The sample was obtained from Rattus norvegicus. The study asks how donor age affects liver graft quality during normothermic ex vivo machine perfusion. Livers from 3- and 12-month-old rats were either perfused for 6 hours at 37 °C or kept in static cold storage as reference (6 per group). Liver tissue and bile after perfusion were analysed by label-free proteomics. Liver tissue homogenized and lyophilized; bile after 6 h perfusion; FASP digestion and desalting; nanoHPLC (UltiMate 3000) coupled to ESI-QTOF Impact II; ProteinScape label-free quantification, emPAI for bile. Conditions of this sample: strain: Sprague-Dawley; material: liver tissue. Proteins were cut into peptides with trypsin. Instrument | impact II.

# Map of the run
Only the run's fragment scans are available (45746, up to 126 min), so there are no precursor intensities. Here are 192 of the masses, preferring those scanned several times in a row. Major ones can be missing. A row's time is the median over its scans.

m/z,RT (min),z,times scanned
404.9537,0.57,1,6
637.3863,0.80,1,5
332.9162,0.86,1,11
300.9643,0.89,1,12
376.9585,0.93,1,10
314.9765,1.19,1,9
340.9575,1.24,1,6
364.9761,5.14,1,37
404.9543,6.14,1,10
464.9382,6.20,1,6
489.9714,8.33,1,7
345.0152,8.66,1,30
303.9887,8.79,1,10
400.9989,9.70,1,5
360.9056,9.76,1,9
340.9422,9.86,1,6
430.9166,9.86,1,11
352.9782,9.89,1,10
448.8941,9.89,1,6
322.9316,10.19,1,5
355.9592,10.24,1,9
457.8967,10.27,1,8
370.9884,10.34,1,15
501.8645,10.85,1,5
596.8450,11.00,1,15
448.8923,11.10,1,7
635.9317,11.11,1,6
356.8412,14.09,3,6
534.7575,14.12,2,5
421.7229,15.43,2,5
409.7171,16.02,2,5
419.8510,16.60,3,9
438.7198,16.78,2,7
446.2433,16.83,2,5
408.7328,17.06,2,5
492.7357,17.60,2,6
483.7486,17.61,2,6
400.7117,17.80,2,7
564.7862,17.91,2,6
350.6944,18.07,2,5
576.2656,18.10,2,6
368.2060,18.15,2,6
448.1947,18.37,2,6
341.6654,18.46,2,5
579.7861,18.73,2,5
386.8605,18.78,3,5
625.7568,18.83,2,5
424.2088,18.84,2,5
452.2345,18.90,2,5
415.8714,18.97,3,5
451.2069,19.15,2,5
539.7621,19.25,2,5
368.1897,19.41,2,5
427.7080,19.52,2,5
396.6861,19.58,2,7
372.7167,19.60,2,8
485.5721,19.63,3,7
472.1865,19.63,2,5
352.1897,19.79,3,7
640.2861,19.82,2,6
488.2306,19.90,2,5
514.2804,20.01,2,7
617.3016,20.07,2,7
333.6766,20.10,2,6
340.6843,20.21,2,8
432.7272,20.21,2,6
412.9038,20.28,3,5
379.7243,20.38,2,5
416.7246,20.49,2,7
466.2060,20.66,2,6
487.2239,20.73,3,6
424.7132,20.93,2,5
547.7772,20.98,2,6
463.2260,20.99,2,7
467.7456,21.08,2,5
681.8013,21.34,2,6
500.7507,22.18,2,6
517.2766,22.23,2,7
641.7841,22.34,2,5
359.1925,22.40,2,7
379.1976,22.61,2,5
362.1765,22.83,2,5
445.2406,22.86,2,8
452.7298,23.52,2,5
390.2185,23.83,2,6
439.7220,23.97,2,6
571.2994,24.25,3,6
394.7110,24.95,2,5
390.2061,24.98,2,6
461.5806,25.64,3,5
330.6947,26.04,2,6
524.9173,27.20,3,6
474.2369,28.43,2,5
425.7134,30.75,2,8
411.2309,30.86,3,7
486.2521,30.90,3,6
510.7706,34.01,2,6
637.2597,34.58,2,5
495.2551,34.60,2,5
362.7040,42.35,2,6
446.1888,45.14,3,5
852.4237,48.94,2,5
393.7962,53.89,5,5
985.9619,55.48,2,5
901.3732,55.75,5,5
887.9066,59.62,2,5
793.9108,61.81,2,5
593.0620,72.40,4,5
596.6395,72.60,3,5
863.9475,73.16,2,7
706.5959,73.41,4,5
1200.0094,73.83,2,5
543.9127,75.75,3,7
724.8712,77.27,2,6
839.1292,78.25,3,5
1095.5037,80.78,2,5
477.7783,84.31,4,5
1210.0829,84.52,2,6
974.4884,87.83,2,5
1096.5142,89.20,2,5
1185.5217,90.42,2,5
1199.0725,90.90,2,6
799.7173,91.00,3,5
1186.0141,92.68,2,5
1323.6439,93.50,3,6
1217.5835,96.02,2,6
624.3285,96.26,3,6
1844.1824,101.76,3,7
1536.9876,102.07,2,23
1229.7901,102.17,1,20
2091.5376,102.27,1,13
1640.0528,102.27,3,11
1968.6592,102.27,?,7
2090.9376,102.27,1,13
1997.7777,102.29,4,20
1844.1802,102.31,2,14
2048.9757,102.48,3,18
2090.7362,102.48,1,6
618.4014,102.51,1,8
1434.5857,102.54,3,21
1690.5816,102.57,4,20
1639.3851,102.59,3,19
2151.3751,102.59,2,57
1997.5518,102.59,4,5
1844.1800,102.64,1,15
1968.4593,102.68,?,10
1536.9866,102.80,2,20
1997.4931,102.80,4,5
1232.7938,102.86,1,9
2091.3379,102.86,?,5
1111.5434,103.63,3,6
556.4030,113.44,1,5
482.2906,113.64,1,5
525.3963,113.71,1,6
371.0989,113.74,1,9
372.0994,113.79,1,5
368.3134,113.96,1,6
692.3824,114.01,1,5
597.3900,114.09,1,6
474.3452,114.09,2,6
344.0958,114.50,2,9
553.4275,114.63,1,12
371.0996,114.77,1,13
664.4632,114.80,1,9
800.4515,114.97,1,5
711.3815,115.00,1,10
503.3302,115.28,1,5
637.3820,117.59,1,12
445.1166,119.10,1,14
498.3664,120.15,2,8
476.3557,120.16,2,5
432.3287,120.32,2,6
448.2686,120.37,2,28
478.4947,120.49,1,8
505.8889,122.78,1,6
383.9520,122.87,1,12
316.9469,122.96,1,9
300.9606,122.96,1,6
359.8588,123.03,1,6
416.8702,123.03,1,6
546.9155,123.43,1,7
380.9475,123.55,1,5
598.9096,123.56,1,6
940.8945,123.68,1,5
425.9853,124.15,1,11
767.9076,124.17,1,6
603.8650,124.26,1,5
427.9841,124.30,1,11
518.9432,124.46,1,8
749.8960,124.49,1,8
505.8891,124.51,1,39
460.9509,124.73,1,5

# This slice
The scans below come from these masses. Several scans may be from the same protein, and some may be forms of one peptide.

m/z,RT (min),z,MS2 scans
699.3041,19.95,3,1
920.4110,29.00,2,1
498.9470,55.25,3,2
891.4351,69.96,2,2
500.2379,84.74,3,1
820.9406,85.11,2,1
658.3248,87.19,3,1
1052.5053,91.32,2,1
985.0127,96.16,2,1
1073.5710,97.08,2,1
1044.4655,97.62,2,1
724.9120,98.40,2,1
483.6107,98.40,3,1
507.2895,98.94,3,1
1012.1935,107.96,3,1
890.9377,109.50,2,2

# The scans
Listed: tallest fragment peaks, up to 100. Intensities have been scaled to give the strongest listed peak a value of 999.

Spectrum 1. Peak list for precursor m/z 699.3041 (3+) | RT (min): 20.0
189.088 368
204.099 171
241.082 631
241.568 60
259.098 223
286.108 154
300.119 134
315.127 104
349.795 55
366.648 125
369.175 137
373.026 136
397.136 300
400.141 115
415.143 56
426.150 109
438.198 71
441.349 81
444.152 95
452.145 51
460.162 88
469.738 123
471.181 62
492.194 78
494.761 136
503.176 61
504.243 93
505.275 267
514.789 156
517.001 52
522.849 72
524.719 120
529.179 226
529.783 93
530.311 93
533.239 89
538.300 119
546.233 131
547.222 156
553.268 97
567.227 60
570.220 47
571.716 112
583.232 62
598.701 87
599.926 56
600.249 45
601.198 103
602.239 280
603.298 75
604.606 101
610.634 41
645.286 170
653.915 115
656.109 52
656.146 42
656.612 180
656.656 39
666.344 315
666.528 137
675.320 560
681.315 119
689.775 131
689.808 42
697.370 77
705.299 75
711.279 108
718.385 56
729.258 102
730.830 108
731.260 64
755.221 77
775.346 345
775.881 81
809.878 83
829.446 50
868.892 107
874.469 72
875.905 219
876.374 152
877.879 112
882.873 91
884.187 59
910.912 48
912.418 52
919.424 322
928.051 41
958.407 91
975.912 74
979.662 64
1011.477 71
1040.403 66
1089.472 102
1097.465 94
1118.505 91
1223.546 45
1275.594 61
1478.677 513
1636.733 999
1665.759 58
Fragment matches: 718.39 (y7), 603.30 (y11++), 675.32 (y13++), 1478.68 (y14), 775.35 (y15++), 1636.73 (y16), 875.91 (y17++), 919.42 (y18++), 460.16 (b4), 689.78 (b13++), 1275.59 (y12-NH3), 730.83 (y14-H2O++), 809.88 (y16-H2O++), 910.91 (y18-NH3++), 241.08 (b2-H2O), 529.18 (b5-H2O), 601.20 (b6-NH3), 729.26 (b7-H2O)
Suggested sequence: [Acetyl]-SESNSAEGSDRSEEQVSGAK
Estimated confidence: high
Other possibilities: none close
Source protein: 2-hydroxyacyl-CoA lyase 1 (Hacl1, Q8CHM7)

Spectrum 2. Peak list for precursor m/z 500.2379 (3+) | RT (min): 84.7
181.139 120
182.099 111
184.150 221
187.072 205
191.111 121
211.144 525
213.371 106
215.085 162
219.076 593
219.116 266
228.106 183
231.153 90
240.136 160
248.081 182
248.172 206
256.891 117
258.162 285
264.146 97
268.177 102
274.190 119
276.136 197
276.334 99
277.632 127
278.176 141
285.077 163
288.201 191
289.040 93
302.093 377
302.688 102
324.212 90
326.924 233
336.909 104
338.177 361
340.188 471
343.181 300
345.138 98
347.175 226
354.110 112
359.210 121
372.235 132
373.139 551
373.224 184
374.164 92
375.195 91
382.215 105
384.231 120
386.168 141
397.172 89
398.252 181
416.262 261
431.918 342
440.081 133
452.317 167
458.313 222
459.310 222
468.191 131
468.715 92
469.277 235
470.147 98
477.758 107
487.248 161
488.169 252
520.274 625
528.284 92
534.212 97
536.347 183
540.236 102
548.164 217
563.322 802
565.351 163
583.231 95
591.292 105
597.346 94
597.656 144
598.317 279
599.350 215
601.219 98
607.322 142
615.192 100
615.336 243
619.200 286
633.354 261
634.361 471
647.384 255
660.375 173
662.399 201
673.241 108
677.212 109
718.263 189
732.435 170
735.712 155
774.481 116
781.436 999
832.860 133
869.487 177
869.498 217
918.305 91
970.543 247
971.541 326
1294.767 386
Fragment matches: 288.20 (y2), 416.26 (y3), 563.32 (y4), 634.36 (y5), 781.44 (y6), 548.16 (b5), 619.20 (b6), 718.26 (b7), 398.25 (y3-H2O), 219.08 (a2)
Suggested sequence: DMDADAVFAFQLR
Estimated confidence: very high
Other possibilities: none close
Source protein: 3'-phosphoadenosine 5'-phosphosulfate synthase 2 (Papss2, F7FL77)

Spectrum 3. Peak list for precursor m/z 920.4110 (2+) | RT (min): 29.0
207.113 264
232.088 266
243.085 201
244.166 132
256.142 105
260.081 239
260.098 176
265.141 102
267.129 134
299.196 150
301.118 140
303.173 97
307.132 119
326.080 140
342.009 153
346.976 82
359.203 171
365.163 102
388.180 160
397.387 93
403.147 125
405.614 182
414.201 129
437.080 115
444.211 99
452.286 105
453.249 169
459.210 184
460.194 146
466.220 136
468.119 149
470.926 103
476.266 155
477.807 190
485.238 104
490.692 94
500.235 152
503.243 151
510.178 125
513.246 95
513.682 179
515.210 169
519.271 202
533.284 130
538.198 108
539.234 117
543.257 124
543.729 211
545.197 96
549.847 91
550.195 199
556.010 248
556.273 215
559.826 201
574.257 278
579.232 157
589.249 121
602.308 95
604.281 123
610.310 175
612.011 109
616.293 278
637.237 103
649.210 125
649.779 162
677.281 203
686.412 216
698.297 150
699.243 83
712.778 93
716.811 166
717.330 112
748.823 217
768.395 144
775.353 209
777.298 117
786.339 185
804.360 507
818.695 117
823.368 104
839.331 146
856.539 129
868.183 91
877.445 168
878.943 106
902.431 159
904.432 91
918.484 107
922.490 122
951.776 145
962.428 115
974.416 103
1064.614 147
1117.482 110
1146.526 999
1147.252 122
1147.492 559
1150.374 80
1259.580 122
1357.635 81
Fragment matches: 303.17 (y3), 717.33 (y9), 804.36 (y10), 962.43 (y12), 1146.53 (y14), 1259.58 (y15), 786.34 (y10-H2O), 207.11 (a2)
Suggested sequence: AYSGSDLPSGTSGGGGADGAR
Estimated confidence: high
Other possibilities: none close
Source protein: RING-type E3 ubiquitin transferase (Znrf2, A0ABK0LSC4)

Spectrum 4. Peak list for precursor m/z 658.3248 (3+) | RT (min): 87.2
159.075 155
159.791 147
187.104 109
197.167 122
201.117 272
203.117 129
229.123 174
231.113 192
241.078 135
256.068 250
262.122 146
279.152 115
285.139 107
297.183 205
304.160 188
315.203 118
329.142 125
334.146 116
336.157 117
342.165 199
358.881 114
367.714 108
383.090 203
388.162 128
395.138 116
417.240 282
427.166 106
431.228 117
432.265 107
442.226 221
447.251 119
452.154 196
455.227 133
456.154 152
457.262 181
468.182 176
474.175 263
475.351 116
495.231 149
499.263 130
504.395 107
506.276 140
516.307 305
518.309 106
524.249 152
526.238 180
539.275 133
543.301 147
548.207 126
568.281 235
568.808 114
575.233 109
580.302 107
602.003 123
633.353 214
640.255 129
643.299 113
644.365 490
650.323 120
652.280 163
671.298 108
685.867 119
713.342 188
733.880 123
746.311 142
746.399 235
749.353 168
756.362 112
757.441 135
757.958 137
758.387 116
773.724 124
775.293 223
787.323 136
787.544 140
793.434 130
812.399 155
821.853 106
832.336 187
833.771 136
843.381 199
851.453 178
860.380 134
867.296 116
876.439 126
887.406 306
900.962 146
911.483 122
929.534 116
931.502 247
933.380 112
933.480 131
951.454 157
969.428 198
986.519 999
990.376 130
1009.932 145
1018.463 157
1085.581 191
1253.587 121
Fragment matches: 304.16 (y2), 417.24 (y3), 516.31 (y4), 644.37 (y5), 757.44 (y6), 986.52 (y9), 1085.58 (y10), 231.11 (b2), 775.29 (b7), 911.48 (y8-H2O), 203.12 (a2)
Suggested sequence: VMEGGDWLVGGDLQVLER
Estimated confidence: high
Other possibilities: none close
Source protein: 3'-phosphoadenosine 5'-phosphosulfate synthase 2 (Papss2, F7FL77)

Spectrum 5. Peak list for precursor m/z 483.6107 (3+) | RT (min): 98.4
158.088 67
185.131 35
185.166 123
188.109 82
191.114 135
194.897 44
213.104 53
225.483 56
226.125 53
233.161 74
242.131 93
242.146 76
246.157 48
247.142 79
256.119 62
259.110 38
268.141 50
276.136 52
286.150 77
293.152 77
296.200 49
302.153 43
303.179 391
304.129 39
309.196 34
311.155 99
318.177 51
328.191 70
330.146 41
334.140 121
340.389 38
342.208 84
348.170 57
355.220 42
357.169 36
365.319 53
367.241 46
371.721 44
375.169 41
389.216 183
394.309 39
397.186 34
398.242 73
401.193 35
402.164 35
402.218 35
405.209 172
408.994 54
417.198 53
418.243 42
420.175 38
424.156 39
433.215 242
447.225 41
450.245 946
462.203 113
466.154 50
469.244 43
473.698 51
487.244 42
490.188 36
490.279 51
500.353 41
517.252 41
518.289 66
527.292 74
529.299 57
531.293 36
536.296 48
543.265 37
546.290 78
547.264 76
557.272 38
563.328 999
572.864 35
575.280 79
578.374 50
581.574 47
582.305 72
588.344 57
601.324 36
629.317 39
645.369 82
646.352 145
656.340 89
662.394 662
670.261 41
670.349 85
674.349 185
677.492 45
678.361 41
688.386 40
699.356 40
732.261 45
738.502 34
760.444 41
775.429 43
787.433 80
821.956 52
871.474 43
Fragment matches: 246.16 (y2), 303.18 (y3), 450.25 (y4), 563.33 (y5), 662.39 (y6), 242.15 (b2), 389.22 (b3), 575.28 (b5), 674.35 (b6), 787.43 (b7), 286.15 (y3-NH3), 433.22 (y4-NH3), 645.37 (y6-NH3), 557.27 (b5-H2O), 656.34 (b6-H2O), 646.35 (a6), 276.14 (int(QF)), 334.14 (int(FAD))
Suggested sequence: LQFADVIVLFGAR
Estimated confidence: very high
Other possibilities: none close
Source protein: 2-hydroxyacyl-CoA lyase 1 (Hacl1, Q8CHM7)

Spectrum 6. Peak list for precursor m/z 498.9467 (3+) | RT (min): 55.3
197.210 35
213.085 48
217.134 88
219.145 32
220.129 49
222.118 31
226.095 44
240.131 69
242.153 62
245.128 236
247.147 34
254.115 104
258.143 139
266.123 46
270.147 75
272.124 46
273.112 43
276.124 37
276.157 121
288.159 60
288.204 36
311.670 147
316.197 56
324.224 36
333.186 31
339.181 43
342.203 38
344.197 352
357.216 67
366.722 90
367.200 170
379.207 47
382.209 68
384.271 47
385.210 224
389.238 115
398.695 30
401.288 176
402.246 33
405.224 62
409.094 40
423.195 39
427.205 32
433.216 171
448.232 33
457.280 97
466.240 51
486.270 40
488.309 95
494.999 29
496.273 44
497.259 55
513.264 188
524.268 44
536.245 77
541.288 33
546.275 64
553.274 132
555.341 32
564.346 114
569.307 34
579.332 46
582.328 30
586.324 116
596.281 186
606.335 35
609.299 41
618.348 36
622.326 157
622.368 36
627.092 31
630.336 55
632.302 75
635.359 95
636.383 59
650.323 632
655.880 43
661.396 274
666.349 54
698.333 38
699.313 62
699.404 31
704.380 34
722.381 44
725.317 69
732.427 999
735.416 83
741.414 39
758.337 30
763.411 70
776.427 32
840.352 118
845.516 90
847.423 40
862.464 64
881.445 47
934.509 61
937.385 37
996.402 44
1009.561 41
Fragment matches: 276.16 (y2), 389.24 (y3), 488.31 (y4), 732.43 (y6), 366.72 (y6++), 845.52 (y7), 655.88 (y11++), 699.40 (y12++), 272.12 (b3), 385.21 (b4), 513.26 (b5), 650.32 (b6), 763.41 (b7), 382.21 (b7++), 258.14 (y2-H2O), 618.35 (y5-NH3), 254.12 (b3-H2O), 367.20 (b4-H2O), 666.35 (b12-NH3++), 357.22 (a4), 735.42 (a7), 342.20 (int(VIE)), 344.20 (int(PFV)), 379.21 (int(IQH)), 457.28 (int(IPFV)), 466.24 (int(SIQH)), 586.32 (int(PFVIE))
Suggested sequence: PSSIQHIPFVIEK
Estimated confidence: very high
Other possibilities: none close
Source protein: 2-hydroxyacyl-CoA lyase 1 (Hacl1, Q8CHM7)

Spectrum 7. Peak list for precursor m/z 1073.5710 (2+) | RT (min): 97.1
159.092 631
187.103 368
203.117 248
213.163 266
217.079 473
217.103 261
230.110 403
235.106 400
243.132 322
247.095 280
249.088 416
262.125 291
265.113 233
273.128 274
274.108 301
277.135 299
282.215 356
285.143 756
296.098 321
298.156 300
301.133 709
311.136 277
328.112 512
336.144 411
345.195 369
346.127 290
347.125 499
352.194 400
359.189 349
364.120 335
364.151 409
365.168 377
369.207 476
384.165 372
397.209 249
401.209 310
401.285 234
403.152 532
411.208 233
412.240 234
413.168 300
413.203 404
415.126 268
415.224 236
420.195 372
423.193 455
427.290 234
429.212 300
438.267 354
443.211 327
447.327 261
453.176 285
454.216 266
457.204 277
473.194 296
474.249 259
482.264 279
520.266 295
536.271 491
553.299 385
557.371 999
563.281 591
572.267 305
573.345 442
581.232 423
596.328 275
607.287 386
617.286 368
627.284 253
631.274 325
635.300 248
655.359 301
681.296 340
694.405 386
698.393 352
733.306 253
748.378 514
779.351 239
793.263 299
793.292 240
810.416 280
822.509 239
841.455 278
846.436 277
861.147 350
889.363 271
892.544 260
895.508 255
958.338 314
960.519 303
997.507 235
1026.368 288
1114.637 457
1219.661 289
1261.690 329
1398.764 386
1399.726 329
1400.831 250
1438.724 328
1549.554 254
Fragment matches: 401.29 (y3), 557.37 (y5), 1114.64 (y10), 1261.69 (y11), 1398.76 (y12), 635.30 (b5), 748.38 (b6), 617.29 (b5-H2O), 265.11 (a2)
Suggested sequence: EYLQTLHFDTLLDGVILR
Estimated confidence: high
Other possibilities: none close
Source protein: 3'-phosphoadenosine 5'-phosphosulfate synthase 2 (Papss2, F7FL77)

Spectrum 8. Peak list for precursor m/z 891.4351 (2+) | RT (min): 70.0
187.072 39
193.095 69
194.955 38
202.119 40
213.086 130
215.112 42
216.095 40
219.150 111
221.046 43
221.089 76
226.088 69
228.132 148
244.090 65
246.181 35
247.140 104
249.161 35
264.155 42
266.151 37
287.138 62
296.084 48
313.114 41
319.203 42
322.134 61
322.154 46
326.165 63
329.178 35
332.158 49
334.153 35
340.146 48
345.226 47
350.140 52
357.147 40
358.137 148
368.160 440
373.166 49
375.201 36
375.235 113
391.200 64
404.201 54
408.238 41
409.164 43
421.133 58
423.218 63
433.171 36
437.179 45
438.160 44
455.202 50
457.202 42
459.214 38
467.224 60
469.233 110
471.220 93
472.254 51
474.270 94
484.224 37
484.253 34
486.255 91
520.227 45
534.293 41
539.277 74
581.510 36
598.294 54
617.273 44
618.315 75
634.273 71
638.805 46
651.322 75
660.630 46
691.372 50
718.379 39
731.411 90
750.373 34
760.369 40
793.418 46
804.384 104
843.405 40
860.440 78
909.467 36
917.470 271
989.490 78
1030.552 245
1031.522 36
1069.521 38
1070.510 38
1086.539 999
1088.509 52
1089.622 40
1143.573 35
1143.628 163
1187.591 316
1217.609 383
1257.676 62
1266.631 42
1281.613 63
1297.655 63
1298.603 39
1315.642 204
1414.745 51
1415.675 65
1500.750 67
Fragment matches: 375.24 (y3), 618.32 (y5), 731.41 (y6), 860.44 (y7), 989.49 (y8), 1086.54 (y9), 1187.59 (y10), 1315.64 (y11), 1414.75 (y12), 221.09 (b2), 368.16 (b3), 467.22 (b4), 472.25 (y4-H2O), 843.41 (y7-NH3), 1069.52 (y9-NH3), 1297.66 (y11-H2O), 1298.60 (y11-NH3), 193.10 (a2), 375.20 (int(FVQ))
Suggested sequence: GYFVQTPEELQDSLR
Estimated confidence: very high
Other possibilities: none close
Source protein: 2-hydroxyacyl-CoA lyase 1 (Hacl1, Q8CHM7)

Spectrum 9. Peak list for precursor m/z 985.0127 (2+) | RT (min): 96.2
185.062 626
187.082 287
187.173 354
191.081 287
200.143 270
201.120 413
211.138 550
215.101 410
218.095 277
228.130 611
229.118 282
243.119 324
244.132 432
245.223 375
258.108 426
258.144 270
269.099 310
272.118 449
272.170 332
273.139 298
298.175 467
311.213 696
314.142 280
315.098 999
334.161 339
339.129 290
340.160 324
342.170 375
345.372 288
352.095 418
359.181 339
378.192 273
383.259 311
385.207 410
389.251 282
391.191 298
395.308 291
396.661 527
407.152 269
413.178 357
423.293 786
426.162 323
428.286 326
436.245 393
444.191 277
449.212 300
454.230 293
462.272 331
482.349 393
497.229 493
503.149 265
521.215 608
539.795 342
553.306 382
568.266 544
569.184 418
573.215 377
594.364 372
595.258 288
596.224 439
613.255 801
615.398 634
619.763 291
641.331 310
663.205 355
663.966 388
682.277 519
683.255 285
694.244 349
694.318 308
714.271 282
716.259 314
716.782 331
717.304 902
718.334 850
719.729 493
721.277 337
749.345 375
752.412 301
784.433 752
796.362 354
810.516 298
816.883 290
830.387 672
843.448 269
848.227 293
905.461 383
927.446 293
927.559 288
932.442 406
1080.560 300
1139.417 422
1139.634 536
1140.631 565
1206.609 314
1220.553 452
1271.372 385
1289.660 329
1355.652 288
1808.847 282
Fragment matches: 521.22 (y5), 385.21 (b4), 927.45 (b9), 1139.63 (b11), 613.26 (b6-NH3), 244.13 (a3), 1140.63 (b11 M+1)
Suggested sequence: DGVINMSIPIVLPVSGDDK
Estimated confidence: low
Other possibilities: none close
Source protein: 3'-phosphoadenosine 5'-phosphosulfate synthase 2 (Papss2, F7FL77), if the peptide is right

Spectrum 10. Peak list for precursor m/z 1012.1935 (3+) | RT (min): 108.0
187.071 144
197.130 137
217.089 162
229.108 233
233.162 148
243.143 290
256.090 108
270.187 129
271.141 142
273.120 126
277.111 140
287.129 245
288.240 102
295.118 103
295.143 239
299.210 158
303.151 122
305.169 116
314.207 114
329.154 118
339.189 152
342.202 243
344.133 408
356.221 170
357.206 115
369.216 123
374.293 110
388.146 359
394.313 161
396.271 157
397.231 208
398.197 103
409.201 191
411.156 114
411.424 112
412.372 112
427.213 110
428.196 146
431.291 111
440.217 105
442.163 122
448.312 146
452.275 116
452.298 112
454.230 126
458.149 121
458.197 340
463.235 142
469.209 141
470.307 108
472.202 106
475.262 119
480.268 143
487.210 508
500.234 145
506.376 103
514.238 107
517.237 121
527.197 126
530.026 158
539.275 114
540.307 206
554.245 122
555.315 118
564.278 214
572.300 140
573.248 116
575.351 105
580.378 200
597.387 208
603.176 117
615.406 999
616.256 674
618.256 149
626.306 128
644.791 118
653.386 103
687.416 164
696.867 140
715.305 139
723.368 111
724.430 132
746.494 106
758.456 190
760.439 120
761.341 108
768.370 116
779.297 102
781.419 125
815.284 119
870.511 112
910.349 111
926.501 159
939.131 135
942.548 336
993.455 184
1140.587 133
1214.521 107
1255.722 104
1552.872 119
Fragment matches: 687.42 (y6), 942.55 (y9), 1255.72 (y12), 1552.87 (y15), 273.12 (b2), 388.15 (b3), 487.21 (b4), 616.26 (b5), 910.35 (b7), 256.09 (b2-NH3), 469.21 (b4-H2O)
Suggested sequence: [Carbamyl]-TQDVEYMFGVVGIPVTEIALAAQELGIK
Estimated confidence: low
Other possibilities: none close
Source protein: 2-hydroxyacyl-CoA lyase 1 (Hacl1, Q8CHM7), if the peptide is right

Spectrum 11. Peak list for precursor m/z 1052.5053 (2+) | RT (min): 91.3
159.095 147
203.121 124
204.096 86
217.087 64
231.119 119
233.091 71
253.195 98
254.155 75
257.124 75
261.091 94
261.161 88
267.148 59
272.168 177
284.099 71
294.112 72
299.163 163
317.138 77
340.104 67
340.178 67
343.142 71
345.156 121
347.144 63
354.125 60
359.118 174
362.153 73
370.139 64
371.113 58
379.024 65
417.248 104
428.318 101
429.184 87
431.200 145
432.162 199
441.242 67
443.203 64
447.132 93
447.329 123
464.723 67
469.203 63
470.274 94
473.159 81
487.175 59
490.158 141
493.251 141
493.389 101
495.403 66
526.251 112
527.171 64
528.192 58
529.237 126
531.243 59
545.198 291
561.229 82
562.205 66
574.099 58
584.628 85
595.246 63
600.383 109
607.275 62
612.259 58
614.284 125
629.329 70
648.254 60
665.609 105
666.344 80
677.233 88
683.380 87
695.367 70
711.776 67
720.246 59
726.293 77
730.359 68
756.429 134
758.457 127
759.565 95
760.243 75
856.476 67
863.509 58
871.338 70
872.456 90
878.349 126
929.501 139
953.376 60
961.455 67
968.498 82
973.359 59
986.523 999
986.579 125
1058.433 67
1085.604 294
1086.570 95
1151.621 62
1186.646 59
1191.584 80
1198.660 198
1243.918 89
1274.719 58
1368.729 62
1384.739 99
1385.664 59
Relative to scan 4, this peptide measures about 131.04 Da heavier. Recurring here: that scan's y3, y9 and y10. Moved by the same mass: that scan's b2 to 362.15 (b3 here).
Fragment matches: 417.25 (y3), 929.50 (y8), 986.52 (y9), 1085.60 (y10), 1198.66 (y11), 1384.74 (y12), 231.12 (b2), 362.15 (b3), 968.50 (y9-H2O), 203.12 (a2), 359.12 (int(EGGD)), 159.10 (immonium W)
Suggested sequence: MVMEGGDWLVGGDLQVLER
Estimated confidence: high
Other possibilities: none close
Source protein: 3'-phosphoadenosine 5'-phosphosulfate synthase 2 (Papss2, F7FL77)

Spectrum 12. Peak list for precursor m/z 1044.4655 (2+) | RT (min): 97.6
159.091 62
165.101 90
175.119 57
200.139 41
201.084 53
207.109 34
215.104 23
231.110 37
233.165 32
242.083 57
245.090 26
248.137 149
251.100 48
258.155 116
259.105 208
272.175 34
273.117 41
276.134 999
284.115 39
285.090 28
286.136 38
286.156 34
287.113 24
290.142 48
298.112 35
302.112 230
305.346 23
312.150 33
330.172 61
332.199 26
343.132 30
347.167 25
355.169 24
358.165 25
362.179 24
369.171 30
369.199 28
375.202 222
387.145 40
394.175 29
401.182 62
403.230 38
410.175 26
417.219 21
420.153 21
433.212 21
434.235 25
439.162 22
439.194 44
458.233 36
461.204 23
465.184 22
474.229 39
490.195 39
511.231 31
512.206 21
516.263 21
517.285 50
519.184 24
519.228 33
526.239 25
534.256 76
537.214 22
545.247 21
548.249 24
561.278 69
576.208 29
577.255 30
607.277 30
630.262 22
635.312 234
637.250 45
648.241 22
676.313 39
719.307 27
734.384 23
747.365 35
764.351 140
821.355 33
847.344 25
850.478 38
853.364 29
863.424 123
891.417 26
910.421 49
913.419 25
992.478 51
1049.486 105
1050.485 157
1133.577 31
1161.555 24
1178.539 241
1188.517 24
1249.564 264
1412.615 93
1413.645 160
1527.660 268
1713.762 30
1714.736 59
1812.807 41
Fragment matches: 175.12 (y1), 290.14 (y2), 403.23 (y3), 635.31 (y5), 764.35 (y6), 863.42 (y7), 992.48 (y8), 1049.49 (y9), 1178.54 (y10), 1249.56 (y11), 1412.62 (y12), 1527.66 (y13), 1713.76 (y14), 1812.81 (y15), 276.13 (b2), 375.20 (b3), 561.28 (b4), 676.31 (b5), 910.42 (b7), 273.12 (y2-NH3), 516.26 (y4-H2O), 259.11 (b2-NH3), 821.36 (b6-H2O), 248.14 (a2), 286.16 (int(VW)), 302.11 (int(WD)), 401.18 (int(VWD)), 461.20 (int(VETM)), 159.09 (immonium W)
Suggested sequence: FQVWDYAEGEVETMLDR
Estimated confidence: very high
Other possibilities: none close
Source protein: 5-hydroxymethyl-dUMP N-hydrolase (Dnph1, O35820)

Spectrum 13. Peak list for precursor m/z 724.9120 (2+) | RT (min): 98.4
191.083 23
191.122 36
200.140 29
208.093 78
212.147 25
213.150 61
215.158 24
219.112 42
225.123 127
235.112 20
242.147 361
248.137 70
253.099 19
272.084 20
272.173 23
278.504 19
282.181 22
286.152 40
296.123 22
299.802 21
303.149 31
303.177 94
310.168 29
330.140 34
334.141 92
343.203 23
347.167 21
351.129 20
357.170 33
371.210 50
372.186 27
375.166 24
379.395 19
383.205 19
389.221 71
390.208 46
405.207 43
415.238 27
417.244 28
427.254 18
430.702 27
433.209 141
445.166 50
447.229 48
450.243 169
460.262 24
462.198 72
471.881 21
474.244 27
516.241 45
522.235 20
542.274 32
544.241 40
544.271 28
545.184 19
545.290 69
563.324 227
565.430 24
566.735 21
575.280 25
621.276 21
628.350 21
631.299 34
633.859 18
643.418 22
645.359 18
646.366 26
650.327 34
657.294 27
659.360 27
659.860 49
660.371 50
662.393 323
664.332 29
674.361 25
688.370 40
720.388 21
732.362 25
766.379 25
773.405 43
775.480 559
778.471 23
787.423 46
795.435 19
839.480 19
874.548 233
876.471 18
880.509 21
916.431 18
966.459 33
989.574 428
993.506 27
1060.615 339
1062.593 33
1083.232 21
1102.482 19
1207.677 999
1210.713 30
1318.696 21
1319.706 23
The same neutral mass as scan 5, at another charge and at about the same time. The peaks in common include that scan's b3, b5, b6, b7, y3, y4, y5 and y6.
Fragment matches: 303.18 (y3), 450.24 (y4), 563.32 (y5), 662.39 (y6), 775.48 (y7), 874.55 (y8), 989.57 (y9), 1060.62 (y10), 1207.68 (y11), 242.15 (b2), 389.22 (b3), 460.26 (b4), 575.28 (b5), 674.36 (b6), 787.42 (b7), 286.15 (y3-NH3), 1318.70 (y12-NH3), 659.36 (y12-H2O++), 659.86 (y12-NH3++), 225.12 (b2-NH3), 371.21 (b3-H2O), 372.19 (b3-NH3), 219.11 (int(FA)), 334.14 (int(FAD)), 427.25 (int(DVIV)), 433.21 (int(FADV)), 462.20 (int(QFAD)), 1319.71 (y12-NH3 M+1)
Suggested sequence: LQFADVIVLFGAR
Estimated confidence: very high
Other possibilities: none close
Source protein: 2-hydroxyacyl-CoA lyase 1 (Hacl1, Q8CHM7)

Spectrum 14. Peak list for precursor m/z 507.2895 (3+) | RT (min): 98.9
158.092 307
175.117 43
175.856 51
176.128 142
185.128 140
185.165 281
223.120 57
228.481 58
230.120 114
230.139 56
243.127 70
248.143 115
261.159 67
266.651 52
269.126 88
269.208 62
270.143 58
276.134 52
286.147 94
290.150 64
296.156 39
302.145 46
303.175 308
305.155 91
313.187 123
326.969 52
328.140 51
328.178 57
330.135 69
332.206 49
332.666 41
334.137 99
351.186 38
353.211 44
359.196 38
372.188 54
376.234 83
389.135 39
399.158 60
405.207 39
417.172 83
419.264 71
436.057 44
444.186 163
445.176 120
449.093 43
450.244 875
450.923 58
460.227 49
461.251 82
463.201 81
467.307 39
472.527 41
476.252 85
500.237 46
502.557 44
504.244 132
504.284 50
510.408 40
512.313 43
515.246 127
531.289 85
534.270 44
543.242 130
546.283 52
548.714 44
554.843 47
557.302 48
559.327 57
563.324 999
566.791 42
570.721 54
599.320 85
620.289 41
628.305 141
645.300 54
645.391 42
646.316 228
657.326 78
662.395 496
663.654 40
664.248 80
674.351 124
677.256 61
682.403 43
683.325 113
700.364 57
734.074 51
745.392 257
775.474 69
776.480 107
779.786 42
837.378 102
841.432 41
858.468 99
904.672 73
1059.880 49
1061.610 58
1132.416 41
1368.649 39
Relative to scan 5, this peptide measures about 71.04 Da heavier. The peaks in common include scan 5's y3, y4, y5 and y6. Shifted by that mass: that scan's b2 to 313.19 (b3 here), b5 to 646.32 (b6 here), b6 to 745.39 (b7 here), b7 to 858.47 (b8 here).
Fragment matches: 175.12 (y1), 303.18 (y3), 450.24 (y4), 563.32 (y5), 662.40 (y6), 775.47 (y7), 185.13 (b2), 313.19 (b3), 531.29 (b5), 646.32 (b6), 745.39 (b7), 858.47 (b8), 158.09 (y1-NH3), 286.15 (y3-NH3), 296.16 (b3-NH3), 628.31 (b6-H2O), 841.43 (b8-NH3), 261.16 (int(LF)), 276.13 (int(QF)), 334.14 (int(FAD))
Suggested sequence: ALQFADVIVLFGAR
Estimated confidence: very high
Other possibilities: none close
Source protein: 2-hydroxyacyl-CoA lyase 1 (Hacl1, Q8CHM7)

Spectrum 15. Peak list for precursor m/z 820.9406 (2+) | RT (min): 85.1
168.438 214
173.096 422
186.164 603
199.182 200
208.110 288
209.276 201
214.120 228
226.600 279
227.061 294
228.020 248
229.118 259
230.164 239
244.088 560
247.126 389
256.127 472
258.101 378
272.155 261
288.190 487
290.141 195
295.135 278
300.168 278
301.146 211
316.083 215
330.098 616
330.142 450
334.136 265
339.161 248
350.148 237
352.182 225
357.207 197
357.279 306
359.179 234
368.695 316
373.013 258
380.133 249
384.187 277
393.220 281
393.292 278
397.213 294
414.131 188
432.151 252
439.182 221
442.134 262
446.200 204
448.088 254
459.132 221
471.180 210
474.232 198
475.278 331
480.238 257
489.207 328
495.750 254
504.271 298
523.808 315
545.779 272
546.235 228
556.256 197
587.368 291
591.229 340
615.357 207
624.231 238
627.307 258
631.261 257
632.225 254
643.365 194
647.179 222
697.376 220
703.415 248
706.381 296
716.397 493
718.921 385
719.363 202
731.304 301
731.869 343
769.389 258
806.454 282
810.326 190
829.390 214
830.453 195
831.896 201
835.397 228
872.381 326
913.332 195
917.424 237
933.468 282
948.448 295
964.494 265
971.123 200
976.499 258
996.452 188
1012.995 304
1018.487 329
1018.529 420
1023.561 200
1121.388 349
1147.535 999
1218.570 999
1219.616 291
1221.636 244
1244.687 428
Fragment matches: 587.37 (y4), 716.40 (y5), 830.45 (y6), 1018.53 (y8), 1147.54 (y9), 1218.57 (y10), 199.18 (a2)
Suggested sequence: LIPVAEGMNEIWLR
Estimated confidence: low
Other possibilities: none close
Source protein: FERM domain containing kindlin 2 (Fermt2, A0A8I6G699), if the peptide is right

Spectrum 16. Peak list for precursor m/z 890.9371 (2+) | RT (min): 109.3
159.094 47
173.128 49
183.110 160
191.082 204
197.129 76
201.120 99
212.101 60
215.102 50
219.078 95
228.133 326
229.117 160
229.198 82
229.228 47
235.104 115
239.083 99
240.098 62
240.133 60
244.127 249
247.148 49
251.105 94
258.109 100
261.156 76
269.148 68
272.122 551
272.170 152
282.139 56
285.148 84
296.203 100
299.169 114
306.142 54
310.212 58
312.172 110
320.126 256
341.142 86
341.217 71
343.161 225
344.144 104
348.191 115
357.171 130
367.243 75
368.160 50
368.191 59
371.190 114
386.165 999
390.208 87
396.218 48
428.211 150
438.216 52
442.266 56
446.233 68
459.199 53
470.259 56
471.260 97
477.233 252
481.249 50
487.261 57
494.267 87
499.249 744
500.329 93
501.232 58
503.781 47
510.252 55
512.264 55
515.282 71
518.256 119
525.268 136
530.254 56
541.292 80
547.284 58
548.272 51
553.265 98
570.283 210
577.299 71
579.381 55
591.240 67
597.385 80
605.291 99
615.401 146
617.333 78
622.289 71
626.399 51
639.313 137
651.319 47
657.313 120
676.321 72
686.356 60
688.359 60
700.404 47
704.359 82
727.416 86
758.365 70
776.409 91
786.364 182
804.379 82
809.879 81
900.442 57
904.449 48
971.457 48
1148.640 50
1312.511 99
Fragment matches: 251.11 (y2), 272.12 (b2), 386.17 (b3), 499.25 (b4), 570.28 (b5), 657.31 (b6), 804.38 (b7), 320.13 (y3-H2O), 368.16 (b3-H2O), 553.27 (b5-NH3), 639.31 (b6-H2O), 786.36 (b7-H2O), 900.44 (b8-NH3), 244.13 (a2), 299.17 (int(NLA)), 306.14 (int(ASF)), 341.22 (int(INL)), 348.19 (int(SFI)), 371.19 (int(IEQ)), 428.21 (int(EQVA)), 470.26 (int(IEQV)), 477.23 (int(SFIE)), 518.26 (int(FIEQ))
Suggested sequence: [Carbamyl]-DINLASFIEQVAVSMT
Estimated confidence: low
Other possibilities: none close
Source protein: Pterin-4-alpha-carbinolamine dehydratase (Pcbd1, P61459), if the peptide is right

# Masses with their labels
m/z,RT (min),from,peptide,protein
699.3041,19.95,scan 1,[Acetyl]-SESNSAEGSDRSEEQVSGAK,Hacl1
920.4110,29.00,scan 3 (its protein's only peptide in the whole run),AYSGSDLPSGTSGGGGADGAR,Znrf2 (rests on one peptide)
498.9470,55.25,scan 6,PSSIQHIPFVIEK,Hacl1
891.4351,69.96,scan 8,GYFVQTPEELQDSLR,Hacl1
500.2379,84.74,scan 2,DMDADAVFAFQLR,Papss2
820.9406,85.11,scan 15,LIPVAEGMNEIWLR (uncertain),"Fermt2, if the peptide is right"
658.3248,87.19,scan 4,VMEGGDWLVGGDLQVLER,Papss2
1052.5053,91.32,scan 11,MVMEGGDWLVGGDLQVLER,Papss2
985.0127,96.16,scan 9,DGVINMSIPIVLPVSGDDK (uncertain),"Papss2, if the peptide is right"
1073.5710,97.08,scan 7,EYLQTLHFDTLLDGVILR,Papss2
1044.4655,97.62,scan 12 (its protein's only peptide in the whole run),FQVWDYAEGEVETMLDR,Dnph1 (rests on one peptide)
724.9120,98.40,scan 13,LQFADVIVLFGAR,Hacl1
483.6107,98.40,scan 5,LQFADVIVLFGAR,Hacl1
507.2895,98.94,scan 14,ALQFADVIVLFGAR,Hacl1
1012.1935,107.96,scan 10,[Carbamyl]-TQDVEYMFGVVGIPVTEIALAAQELGIK (only a guess),"Hacl1, if the peptide is right"
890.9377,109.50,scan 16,[Carbamyl]-DINLASFIEQVAVSMT (only a guess),"Pcbd1, if the peptide is right"

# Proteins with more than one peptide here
- Scans 1, 5, 6, 8, 13 and 14: 5 peptides of 2-hydroxyacyl-CoA lyase 1 (Hacl1, Q8CHM7). These scans cover residues 2-21, 144-156, 272-285 and 532-546 of its 581 residues. Scan 10 may belong here too.
- Scans 2, 4, 7 and 11: 4 peptides of 3'-phosphoadenosine 5'-phosphosulfate synthase 2 (Papss2, F7FL77). These scans cover residues 275-292, 362-380 and 403-415 of its 619 residues. Scan 9 may belong here too.